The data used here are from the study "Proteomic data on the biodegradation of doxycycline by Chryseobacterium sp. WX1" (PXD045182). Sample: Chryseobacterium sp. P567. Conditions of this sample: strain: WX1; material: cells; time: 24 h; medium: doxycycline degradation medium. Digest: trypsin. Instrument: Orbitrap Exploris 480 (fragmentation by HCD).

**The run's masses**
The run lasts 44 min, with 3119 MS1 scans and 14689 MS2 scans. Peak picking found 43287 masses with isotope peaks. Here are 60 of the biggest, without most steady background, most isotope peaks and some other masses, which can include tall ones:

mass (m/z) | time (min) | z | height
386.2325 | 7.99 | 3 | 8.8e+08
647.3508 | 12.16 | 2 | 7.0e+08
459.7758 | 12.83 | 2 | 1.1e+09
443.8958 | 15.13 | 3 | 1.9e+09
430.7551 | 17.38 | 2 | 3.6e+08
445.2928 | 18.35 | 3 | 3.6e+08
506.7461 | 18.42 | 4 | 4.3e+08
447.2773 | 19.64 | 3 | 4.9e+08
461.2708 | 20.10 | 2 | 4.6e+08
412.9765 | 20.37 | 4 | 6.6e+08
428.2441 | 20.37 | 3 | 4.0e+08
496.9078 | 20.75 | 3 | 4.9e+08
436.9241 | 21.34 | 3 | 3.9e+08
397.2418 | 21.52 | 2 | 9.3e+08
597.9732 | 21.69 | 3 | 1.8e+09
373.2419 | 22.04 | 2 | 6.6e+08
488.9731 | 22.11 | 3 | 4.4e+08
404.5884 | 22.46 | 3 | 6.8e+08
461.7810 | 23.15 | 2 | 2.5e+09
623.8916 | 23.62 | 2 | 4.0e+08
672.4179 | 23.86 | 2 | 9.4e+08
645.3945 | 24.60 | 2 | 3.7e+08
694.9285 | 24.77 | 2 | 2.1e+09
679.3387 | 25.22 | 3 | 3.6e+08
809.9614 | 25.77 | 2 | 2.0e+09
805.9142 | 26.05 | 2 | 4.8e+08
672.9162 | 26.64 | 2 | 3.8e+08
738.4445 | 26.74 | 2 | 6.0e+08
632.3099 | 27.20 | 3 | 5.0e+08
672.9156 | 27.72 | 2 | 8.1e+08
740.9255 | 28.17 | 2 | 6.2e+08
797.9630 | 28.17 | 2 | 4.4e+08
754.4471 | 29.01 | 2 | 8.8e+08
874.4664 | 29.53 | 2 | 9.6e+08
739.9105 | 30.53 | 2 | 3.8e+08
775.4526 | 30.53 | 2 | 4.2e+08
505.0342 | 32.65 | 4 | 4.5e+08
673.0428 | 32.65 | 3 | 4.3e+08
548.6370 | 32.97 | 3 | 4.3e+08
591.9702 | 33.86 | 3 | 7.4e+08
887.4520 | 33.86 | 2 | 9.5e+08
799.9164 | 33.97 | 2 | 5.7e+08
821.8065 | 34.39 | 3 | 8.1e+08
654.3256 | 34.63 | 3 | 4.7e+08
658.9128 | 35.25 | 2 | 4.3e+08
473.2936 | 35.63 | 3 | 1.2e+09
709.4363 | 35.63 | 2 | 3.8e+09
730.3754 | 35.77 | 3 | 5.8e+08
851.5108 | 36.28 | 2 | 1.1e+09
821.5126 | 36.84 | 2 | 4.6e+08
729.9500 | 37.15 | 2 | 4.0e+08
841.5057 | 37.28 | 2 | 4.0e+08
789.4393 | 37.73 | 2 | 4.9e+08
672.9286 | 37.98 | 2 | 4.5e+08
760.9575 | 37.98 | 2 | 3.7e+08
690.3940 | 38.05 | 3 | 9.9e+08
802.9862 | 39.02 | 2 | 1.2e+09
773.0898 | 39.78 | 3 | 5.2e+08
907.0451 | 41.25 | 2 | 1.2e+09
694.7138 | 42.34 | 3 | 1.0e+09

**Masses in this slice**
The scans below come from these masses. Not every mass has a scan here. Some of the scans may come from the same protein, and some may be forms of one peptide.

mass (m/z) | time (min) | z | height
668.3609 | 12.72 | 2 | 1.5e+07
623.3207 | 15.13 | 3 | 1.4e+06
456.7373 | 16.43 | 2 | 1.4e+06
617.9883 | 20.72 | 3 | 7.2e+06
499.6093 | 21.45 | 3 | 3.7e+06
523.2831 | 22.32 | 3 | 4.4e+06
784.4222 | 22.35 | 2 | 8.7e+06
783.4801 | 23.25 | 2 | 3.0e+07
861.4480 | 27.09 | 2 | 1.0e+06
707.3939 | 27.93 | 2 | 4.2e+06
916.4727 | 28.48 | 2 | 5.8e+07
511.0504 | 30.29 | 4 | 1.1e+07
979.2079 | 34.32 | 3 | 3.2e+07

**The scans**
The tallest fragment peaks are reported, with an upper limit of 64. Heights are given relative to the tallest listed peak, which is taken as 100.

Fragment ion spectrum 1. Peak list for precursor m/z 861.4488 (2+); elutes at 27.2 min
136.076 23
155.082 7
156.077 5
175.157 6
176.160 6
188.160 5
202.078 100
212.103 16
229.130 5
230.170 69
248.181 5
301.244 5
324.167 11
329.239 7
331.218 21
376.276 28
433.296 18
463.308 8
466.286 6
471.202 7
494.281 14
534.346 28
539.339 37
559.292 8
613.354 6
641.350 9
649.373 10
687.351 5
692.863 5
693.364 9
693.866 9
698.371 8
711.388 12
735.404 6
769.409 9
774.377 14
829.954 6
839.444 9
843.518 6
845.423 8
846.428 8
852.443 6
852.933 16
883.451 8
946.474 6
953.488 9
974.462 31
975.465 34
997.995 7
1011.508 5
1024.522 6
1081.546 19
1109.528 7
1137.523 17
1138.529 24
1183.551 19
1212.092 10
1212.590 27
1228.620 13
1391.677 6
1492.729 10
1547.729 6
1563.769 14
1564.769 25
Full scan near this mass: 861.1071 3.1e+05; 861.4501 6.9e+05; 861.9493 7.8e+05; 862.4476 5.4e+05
Proposed peptide: [TMT6plex]-TYFGANQGDYK[TMT6plex]
Estimated probability: 0.99
Protein: Uncharacterized protein (EU348_06550, A0A411DKR8, Chryseobacterium indologenes)
Annotated peaks: 136.08 is immonium Y, 230.17 is tag ion, 331.22 is b1, 376.28 is y1, 466.29 is a2, 494.28 is b2, 539.34 is y2, 613.35 is a3, 641.35 is b3, 698.37 is b4, 711.39 is y4, 769.41 is b5, 839.44 is y5, 852.44 is precursor-H2O++, 852.93 is precursor-NH3++, 883.45 is b6, 953.49 is y6, 1011.51 is b7, 1024.52 is y7, 1081.55 is y8, 1183.55 is b9, 1228.62 is y9, 1391.68 is y10

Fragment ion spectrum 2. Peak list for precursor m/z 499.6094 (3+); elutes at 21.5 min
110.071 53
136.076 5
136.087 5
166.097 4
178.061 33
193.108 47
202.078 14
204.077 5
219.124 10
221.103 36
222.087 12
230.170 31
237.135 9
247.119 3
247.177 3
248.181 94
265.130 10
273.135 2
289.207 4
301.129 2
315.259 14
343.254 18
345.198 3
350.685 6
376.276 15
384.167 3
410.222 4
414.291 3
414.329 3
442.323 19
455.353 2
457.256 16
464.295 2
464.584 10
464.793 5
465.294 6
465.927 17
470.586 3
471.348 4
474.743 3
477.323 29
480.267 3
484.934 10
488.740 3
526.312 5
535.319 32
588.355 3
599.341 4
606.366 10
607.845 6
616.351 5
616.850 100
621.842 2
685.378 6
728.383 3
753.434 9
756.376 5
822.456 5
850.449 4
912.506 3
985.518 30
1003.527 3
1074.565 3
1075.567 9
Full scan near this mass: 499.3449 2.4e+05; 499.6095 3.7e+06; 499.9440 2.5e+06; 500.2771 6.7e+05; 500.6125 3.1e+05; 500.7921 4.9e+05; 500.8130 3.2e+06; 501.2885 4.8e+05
Proposed peptide: unidentified

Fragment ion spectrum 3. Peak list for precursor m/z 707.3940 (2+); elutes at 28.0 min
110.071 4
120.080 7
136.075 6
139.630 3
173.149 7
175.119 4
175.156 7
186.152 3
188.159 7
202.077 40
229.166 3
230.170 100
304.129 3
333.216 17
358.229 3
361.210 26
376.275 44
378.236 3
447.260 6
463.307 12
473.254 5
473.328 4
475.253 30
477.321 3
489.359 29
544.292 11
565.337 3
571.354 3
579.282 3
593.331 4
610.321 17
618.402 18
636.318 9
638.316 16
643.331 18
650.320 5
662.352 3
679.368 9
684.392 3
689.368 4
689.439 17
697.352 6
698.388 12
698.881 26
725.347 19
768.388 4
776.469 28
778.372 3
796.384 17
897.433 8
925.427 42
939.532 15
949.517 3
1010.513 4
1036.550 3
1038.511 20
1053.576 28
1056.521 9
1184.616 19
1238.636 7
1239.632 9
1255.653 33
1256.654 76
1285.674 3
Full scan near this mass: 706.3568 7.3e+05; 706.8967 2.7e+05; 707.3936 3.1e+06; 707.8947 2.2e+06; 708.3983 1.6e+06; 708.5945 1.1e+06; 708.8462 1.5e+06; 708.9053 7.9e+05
Proposed peptide: [TMT6plex]-MNYSAELK[TMT6plex]
Estimated probability: 0.99
Protein: FUSC family protein (EU348_03585, A0A411DIT6, Chryseobacterium indologenes)
Annotated peaks: 136.08 is immonium Y, 230.17 is tag ion, 333.22 is a1, 361.21 is b1, 376.28 is y1, 447.26 is a2, 475.25 is b2, 489.36 is y2, 610.32 is a3, 618.40 is y3, 638.32 is b3, 689.44 is y4, 697.35 is a4, 698.39 is precursor-H2O++, 698.88 is precursor-NH3++, 725.35 is b4, 768.39 is a5, 776.47 is y5, 778.37 is b5-H2O, 796.38 is b5, 897.43 is a6, 925.43 is b6, 939.53 is y6, 1010.51 is a7, 1036.55 is y7-NH3, 1038.51 is b7, 1053.58 is y7

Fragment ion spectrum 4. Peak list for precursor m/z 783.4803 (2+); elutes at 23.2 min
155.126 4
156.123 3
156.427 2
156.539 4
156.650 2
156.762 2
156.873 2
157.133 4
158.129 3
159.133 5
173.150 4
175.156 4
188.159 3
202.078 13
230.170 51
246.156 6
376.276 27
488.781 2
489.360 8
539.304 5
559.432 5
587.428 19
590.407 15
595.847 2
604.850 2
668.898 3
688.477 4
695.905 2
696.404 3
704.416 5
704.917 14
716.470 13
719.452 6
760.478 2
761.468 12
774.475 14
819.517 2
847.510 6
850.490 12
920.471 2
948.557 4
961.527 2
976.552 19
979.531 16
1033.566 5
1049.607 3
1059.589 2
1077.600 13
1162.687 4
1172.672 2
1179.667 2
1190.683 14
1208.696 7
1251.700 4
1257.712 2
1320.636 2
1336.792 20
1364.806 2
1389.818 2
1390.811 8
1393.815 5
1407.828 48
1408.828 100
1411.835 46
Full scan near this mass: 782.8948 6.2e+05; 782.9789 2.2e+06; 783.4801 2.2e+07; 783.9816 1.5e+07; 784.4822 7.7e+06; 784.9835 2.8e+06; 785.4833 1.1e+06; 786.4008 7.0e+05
Proposed peptide: [TMT6plex]-K[TMT6plex]EMETLK[TMT6plex]
Estimated probability: 0.99
Protein: ATP synthase subunit b (atpF, A0A1Z3W0T9, Chryseobacterium indologenes)
Annotated peaks: 230.17 is tag ion, 376.28 is y1, 488.78 is b4++, 489.36 is y2, 539.30 is b5++, 559.43 is a1, 587.43 is b1, 590.41 is y3, 595.85 is b6++, 688.48 is a2, 716.47 is b2, 719.45 is y4, 774.48 is precursor-H2O++, 819.52 is a3, 847.51 is b3, 850.49 is y5, 948.56 is a4, 961.53 is y6-H2O, 976.55 is b4, 979.53 is y6, 1049.61 is a5, 1059.59 is b5-H2O, 1077.60 is b5, 1162.69 is a6, 1172.67 is b6-H2O, 1190.68 is b6

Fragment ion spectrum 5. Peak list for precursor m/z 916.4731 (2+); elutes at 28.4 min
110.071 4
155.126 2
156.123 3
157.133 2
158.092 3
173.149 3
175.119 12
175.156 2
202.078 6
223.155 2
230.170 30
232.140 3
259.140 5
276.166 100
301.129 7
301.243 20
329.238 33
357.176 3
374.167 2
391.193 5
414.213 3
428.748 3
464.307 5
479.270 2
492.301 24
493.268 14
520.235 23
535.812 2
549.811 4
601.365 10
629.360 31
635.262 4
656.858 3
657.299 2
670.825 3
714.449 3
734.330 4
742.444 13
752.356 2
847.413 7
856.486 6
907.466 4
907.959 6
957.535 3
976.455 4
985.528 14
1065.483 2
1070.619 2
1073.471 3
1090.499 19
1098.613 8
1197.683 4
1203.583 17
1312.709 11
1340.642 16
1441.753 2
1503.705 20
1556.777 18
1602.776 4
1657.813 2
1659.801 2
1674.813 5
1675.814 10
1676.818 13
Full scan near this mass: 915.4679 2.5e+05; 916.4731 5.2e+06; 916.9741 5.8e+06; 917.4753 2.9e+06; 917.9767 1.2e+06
Proposed peptide: [TMT6plex]-VYHINEIVDEN[Deamidated]TR
Estimated probability: 0.99
Protein: Efflux RND transporter periplasmic adaptor subunit (EG352_11160, A0AAD1DUX8, Chryseobacterium indologenes)
Annotated peaks: 110.07 is immonium H, 158.09 is y1-NH3, 175.12 is y1, 230.17 is tag ion, 259.14 is y2-NH3, 276.17 is y2, 301.13 is internal YH, 301.24 is a1, 329.24 is b1, 357.18 is internal INE, 374.17 is y3-NH3, 391.19 is y3, 414.21 is internal YHI, 464.31 is a2, 492.30 is b2, 493.27 is b6++, 520.24 is y4, 549.81 is b7++, 601.37 is a3, 629.36 is b3, 635.26 is y5, 656.86 is b9++, 670.83 is y11++, 714.45 is a4, 734.33 is y6, 742.44 is b4, 752.36 is y12++, 847.41 is y7, 856.49 is b5, 907.47 is precursor-H2O++, 907.96 is precursor-NH3++, 957.54 is a6, 976.46 is y8, 985.53 is b6, 1070.62 is a7, 1073.47 is y9-NH3, 1090.50 is y9, 1098.61 is b7, 1197.68 is b8, 1203.58 is y10, 1312.71 is b9, 1340.64 is y11, 1441.75 is b10, 1503.71 is y12, 1556.78 is b11, 1657.81 is b12

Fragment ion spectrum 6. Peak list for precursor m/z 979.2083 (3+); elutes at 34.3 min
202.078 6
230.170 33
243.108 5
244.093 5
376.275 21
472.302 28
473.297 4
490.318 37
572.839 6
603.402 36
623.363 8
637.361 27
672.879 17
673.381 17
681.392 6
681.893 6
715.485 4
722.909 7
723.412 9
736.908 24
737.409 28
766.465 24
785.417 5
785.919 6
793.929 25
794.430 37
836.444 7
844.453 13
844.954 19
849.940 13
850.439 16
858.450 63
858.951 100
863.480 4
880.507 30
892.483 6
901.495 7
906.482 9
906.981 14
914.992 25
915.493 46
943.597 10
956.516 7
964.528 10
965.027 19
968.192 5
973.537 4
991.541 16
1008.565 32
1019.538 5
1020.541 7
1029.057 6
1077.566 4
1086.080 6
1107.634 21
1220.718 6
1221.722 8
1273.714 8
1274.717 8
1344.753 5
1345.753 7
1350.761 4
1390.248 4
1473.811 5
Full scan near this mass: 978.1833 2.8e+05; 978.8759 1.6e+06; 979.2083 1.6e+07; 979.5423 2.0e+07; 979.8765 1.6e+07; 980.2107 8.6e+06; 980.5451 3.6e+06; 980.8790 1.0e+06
Proposed peptide: [TMT6plex]-QK[TMT6plex]LDNSEAQNELVQNYLNK[TMT6plex]
Estimated probability: 0.99
Protein: ATP synthase subunit b (atpF, A0A1Z3W0T9, Chryseobacterium indologenes)
Annotated peaks: 230.17 is tag ion, 243.11 is internal QN, 244.09 is internal NE, 376.28 is y1, 472.30 is b4++, 490.32 is y2, 572.84 is b6++, 603.40 is y3, 637.36 is b7++, 672.88 is b8++, 673.38 is b8++ 13C, 715.49 is b2, 736.91 is b9++, 737.41 is b9++ 13C, 766.47 is y4, 785.42 is b10-NH3++, 785.92 is b10-NH3++ 13C, 793.93 is b10++, 794.43 is b10++ 13C, 849.94 is b11-NH3++, 850.44 is b11-NH3++ 13C, 858.45 is b11++, 858.95 is b11++ 13C, 863.48 is y5-NH3, 880.51 is y5, 906.48 is b12-NH3++, 906.98 is b12-NH3++ 13C, 914.99 is b12++, 915.49 is b12++ 13C, 943.60 is b4, 964.53 is b13++, 965.03 is b13++ 13C, 973.54 is precursor-NH3+++, 991.54 is y6-NH3, 1008.57 is y6, 1107.63 is y7, 1220.72 is y8, 1221.72 is y8 13C, 1273.71 is b7, 1274.72 is b7 13C, 1344.75 is b8, 1345.75 is b8 13C

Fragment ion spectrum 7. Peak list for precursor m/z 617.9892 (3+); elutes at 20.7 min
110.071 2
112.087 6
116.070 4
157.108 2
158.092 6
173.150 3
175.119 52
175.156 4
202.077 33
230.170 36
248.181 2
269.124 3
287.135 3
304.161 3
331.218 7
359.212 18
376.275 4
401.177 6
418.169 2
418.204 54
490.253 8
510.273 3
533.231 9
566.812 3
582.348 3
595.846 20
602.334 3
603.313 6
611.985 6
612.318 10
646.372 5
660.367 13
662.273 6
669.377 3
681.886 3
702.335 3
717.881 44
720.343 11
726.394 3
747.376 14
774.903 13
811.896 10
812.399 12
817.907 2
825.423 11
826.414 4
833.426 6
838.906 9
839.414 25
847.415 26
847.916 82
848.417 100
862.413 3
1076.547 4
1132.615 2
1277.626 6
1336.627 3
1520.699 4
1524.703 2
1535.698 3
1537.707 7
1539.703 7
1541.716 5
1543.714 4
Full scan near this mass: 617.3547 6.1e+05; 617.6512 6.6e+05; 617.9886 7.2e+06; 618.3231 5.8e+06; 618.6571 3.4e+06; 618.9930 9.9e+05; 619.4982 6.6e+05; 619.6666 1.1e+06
Proposed peptide: [TMT6plex]-EMETLK[TMT6plex]EDNER
Estimated probability: 0.99
Protein: ATP synthase subunit b (atpF, A0A1Z3W0T9, Chryseobacterium indologenes)
Annotated peaks: 112.09 is immonium R-NH3, 157.11 is y1-H2O, 158.09 is y1-NH3, 175.12 is y1, 230.17 is tag ion, 287.14 is y2-NH3, 304.16 is y2, 331.22 is a1, 359.21 is b1, 401.18 is y3-NH3, 418.20 is y3, 490.25 is b2, 510.27 is y6++, 533.23 is y4, 566.81 is y7++, 595.85 is b6++, 602.33 is internal K[TMT6plex]ED, 611.99 is precursor-H2O+++, 612.32 is precursor-NH3+++, 660.37 is b7++, 662.27 is y5, 702.34 is b4-H2O, 717.88 is b8++, 720.34 is b4, 747.38 is y10++, 774.90 is b9++, 833.43 is b5, 1132.62 is y7

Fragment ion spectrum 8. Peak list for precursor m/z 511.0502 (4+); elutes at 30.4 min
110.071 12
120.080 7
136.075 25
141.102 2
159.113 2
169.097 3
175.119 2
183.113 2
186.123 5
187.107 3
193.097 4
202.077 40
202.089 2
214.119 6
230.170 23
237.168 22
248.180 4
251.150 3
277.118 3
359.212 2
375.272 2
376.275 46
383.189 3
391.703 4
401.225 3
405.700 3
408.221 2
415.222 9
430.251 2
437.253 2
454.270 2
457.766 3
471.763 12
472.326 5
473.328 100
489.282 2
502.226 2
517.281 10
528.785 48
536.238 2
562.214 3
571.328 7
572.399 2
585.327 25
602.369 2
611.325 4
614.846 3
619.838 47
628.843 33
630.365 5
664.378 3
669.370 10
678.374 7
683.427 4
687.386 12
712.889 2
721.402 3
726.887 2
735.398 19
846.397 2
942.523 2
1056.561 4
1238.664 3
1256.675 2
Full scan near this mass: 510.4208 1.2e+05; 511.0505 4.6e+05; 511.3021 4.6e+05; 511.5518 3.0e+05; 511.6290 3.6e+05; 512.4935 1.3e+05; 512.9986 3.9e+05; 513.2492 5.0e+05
Proposed peptide: [TMT6plex]-REENAINLSVNVPK[TMT6plex]
Estimated probability: 0.98
Protein: non-specific protein-tyrosine kinase (EU348_16755, A0A411DQV5, Chryseobacterium indologenes)
Annotated peaks: 159.11 is internal SV-CO, 169.10 is internal SV-H2O, 186.12 is internal VN-CO, 187.11 is internal SV, 214.12 is internal VN, 230.17 is tag ion, 237.17 is y2++, 376.28 is y1, 415.22 is b5++, 471.76 is b6++, 473.33 is y2, 528.79 is b7++, 572.40 is y3, 585.33 is b8++, 619.84 is b9-H2O++, 628.84 is b9++, 669.37 is b10-H2O++, 678.37 is b10++, 726.89 is b11-NH3++, 735.40 is b11++, 942.52 is b6, 1056.56 is b7, 1238.66 is b9-H2O, 1256.68 is b9

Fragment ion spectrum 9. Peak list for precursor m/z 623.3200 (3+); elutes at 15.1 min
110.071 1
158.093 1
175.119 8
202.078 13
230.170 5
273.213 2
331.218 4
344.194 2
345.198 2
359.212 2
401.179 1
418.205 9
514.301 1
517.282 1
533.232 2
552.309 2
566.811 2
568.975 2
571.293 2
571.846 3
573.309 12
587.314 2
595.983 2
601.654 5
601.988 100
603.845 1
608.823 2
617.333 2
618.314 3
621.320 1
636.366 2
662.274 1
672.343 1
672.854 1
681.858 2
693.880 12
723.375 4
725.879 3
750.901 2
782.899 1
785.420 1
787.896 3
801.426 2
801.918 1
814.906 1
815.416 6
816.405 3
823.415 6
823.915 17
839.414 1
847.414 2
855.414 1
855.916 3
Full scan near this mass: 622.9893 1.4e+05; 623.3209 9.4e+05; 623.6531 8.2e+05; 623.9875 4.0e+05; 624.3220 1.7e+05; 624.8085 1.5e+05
Against scan 7, this peptide measures about 15.99 Da heavier. Shared peaks include scan 7's b1, y1, y3, y4, y5 and y7++. Moved by the same mass, divided by the ion's charge: scan 7's b6++ to 603.85, b8++ to 725.88, b9++ to 782.90.
Proposed peptide: [TMT6plex]-EM[Oxidation]ETLK[TMT6plex]EDNER
Estimated probability: 0.99
Protein: ATP synthase subunit b (atpF, A0A1Z3W0T9, Chryseobacterium indologenes)
Annotated peaks: 158.09 is y1-NH3, 175.12 is y1, 230.17 is tag ion, 331.22 is a1, 359.21 is b1, 401.18 is y3-NH3, 418.21 is y3, 533.23 is y4, 566.81 is y7++, 571.29 is b3-CH4SO, 601.99 is precursor-CH4SO+++, 603.85 is b6++, 608.82 is y8-NH3++, 617.33 is y8++, 662.27 is y5, 672.34 is b4-CH4SO, 672.85 is y9-H2O++, 681.86 is y9++, 725.88 is b8++, 782.90 is b9++, 785.42 is b5-CH4SO, 847.41 is b10++

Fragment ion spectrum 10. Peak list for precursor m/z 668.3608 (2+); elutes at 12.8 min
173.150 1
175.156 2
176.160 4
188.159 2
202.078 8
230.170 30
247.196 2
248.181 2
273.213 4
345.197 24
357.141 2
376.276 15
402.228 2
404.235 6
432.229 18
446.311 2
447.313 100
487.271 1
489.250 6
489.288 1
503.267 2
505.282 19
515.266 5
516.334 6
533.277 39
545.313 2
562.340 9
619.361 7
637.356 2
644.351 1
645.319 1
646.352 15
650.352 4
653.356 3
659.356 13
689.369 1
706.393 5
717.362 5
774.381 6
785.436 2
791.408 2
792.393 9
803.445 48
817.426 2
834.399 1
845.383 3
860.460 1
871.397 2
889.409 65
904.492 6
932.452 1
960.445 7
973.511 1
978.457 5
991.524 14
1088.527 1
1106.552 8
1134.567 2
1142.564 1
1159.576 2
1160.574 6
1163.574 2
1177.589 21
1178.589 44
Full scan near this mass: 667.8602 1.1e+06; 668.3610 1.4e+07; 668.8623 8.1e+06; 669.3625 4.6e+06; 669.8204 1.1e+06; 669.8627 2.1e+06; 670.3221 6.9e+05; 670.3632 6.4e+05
Proposed peptide: [TMT6plex]-DSTPSGN[Deamidated]AK[TMT6plex]
Estimated probability: 0.99
Protein: Large ribosomal subunit protein uL14 (rplN, A0A1Z3W7C2, Chryseobacterium indologenes)
Annotated peaks: 230.17 is tag ion, 345.20 is b1, 357.14 is internal PSGN[Deamidated], 376.28 is y1, 402.23 is y6++, 404.24 is a2, 432.23 is b2, 447.31 is y2, 505.28 is a3, 515.27 is b3-H2O, 533.28 is b3, 545.31 is y3-NH3, 562.34 is y3, 619.36 is y4, 659.36 is precursor-H2O++, 689.37 is y5-NH3, 706.39 is y5, 717.36 is b5, 774.38 is b6, 785.44 is y6-H2O, 803.45 is y6, 871.40 is b7-H2O, 889.41 is b7, 904.49 is y7, 932.45 is a8, 960.45 is b8, 973.51 is y8-H2O, 991.52 is y8

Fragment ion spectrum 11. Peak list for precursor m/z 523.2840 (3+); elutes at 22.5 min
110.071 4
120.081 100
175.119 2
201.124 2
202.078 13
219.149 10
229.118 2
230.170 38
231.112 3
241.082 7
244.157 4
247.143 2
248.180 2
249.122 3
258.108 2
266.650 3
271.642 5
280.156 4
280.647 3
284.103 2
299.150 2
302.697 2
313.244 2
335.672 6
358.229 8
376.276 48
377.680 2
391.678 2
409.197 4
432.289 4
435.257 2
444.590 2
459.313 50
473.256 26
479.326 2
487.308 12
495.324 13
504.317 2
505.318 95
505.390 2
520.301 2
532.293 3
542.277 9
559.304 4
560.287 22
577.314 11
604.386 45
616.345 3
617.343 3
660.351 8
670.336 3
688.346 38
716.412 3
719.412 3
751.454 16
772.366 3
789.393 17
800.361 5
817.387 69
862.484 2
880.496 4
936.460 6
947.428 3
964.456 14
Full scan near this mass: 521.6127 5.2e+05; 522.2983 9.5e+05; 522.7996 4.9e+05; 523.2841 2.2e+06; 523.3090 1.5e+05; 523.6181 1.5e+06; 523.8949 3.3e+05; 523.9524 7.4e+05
Proposed peptide: [TMT6plex]-QN[Deamidated]SQEFVEK[TMT6plex]
Estimated probability: 0.98
Protein: Cyclic-phosphate processing Receiver domain-containing protein (EU348_14580, A0A411DPP4, Chryseobacterium indologenes)
Annotated peaks: 120.08 is immonium F, 201.12 is internal VE-CO, 219.15 is internal FV-CO, 229.12 is internal VE, 230.17 is tag ion, 244.16 is y2-H2O++, 247.14 is internal FV, 258.11 is internal QE, 302.70 is y3++, 358.23 is b1, 376.28 is y1, 473.26 is b2, 487.31 is y2-H2O, 505.32 is y2, 532.29 is a3, 542.28 is b3-H2O, 560.29 is b3, 604.39 is y3, 660.35 is a4, 670.34 is b4-H2O, 688.35 is b4, 751.45 is y4, 789.39 is a5, 800.36 is b5-NH3, 817.39 is b5, 862.48 is y5-H2O, 880.50 is y5, 936.46 is a6, 947.43 is b6-NH3, 964.46 is b6

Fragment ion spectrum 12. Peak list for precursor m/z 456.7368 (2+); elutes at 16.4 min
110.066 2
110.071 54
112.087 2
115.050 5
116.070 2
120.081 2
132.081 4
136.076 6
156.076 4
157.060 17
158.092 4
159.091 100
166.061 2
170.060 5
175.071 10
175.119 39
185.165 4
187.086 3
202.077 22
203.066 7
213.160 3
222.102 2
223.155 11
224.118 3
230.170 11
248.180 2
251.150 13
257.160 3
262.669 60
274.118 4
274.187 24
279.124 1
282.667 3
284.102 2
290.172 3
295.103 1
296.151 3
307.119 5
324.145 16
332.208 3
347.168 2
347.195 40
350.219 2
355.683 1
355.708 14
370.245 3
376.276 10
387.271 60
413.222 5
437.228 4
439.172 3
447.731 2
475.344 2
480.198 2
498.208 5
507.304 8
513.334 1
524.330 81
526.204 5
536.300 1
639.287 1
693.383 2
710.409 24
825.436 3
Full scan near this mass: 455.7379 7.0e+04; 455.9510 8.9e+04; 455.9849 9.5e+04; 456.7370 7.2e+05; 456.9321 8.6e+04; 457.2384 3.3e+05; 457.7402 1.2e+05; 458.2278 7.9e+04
Proposed peptide: SDWHIVR
Estimated probability: 0.99
Protein: Cyclic-phosphate processing Receiver domain-containing protein (EU348_14580, A0A411DPP4, Chryseobacterium indologenes)
Annotated peaks: 110.07 is immonium H, 112.09 is immonium R-NH3, 158.09 is y1-NH3, 159.09 is immonium W, 175.07 is a2, 175.12 is y1, 185.17 is internal IV-CO, 203.07 is b2, 213.16 is internal IV, 223.16 is internal HI-CO, 251.15 is internal HI, 257.16 is y2-NH3, 262.67 is y4++, 274.19 is y2, 296.15 is internal WH-CO, 324.15 is internal WH, 347.20 is y5-NH3++, 350.22 is internal HIV, 355.71 is y5++, 370.25 is y3-NH3, 387.27 is y3, 413.22 is y6++, 437.23 is internal WHI, 439.17 is internal DWH, 447.73 is precursor-H2O++, 498.21 is a4, 507.30 is y4-NH3, 524.33 is y4, 526.20 is b4, 536.30 is internal WHIV, 639.29 is b5, 693.38 is y5-NH3, 710.41 is y5, 825.44 is y6

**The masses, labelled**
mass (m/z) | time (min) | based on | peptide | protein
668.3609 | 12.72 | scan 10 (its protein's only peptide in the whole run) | [TMT6plex]-DSTPSGN[Deamidated]AK[TMT6plex] | rplN (rests on one peptide)
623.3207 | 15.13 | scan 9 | [TMT6plex]-EM[Oxidation]ETLK[TMT6plex]EDNER | atpF
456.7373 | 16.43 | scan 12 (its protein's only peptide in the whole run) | SDWHIVR | Cyclic-phosphate processing Receiver domain-containing protein (A0A411DPP4) (rests on one peptide)
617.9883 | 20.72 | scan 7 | [TMT6plex]-EMETLK[TMT6plex]EDNER | atpF
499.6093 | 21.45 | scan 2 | unknown | -
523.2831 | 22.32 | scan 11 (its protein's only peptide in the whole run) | [TMT6plex]-QN[Deamidated]SQEFVEK[TMT6plex] | Cyclic-phosphate processing Receiver domain-containing protein (A0A411DPP4) (rests on one peptide)
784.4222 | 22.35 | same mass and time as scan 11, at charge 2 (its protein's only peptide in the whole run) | [TMT6plex]-QN[Deamidated]SQEFVEK[TMT6plex] | Cyclic-phosphate processing Receiver domain-containing protein (A0A411DPP4) (rests on one peptide)
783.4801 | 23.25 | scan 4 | [TMT6plex]-K[TMT6plex]EMETLK[TMT6plex] | atpF
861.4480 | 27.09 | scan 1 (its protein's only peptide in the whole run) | [TMT6plex]-TYFGANQGDYK[TMT6plex] | Uncharacterized protein (A0A411DKR8) (rests on one peptide)
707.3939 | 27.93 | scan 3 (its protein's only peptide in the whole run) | [TMT6plex]-MNYSAELK[TMT6plex] | FUSC family protein (A0A411DIT6) (rests on one peptide)
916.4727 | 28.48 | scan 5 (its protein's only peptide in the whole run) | [TMT6plex]-VYHINEIVDEN[Deamidated]TR | Efflux RND transporter periplasmic adaptor subunit (A0AAD1DUX8) (rests on one peptide)
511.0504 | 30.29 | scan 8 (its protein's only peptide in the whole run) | [TMT6plex]-REENAINLSVNVPK[TMT6plex] | non-specific protein-tyrosine kinase (A0A411DQV5) (rests on one peptide)
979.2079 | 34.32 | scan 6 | [TMT6plex]-QK[TMT6plex]LDNSEAQNELVQNYLNK[TMT6plex] | atpF

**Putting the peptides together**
- Scans 4, 6, 7 and 9: 3 peptides of ATP synthase subunit b (atpF, A0A1Z3W0T9, Chryseobacterium indologenes). These scans cover residues 57-68 and 143-161 of its 165 residues.
- Scans 11 and 12: 2 peptides of Cyclic-phosphate processing Receiver domain-containing protein (EU348_14580, A0A411DPP4, Chryseobacterium indologenes). These scans cover residues 31-37 and 69-77 of its 123 residues.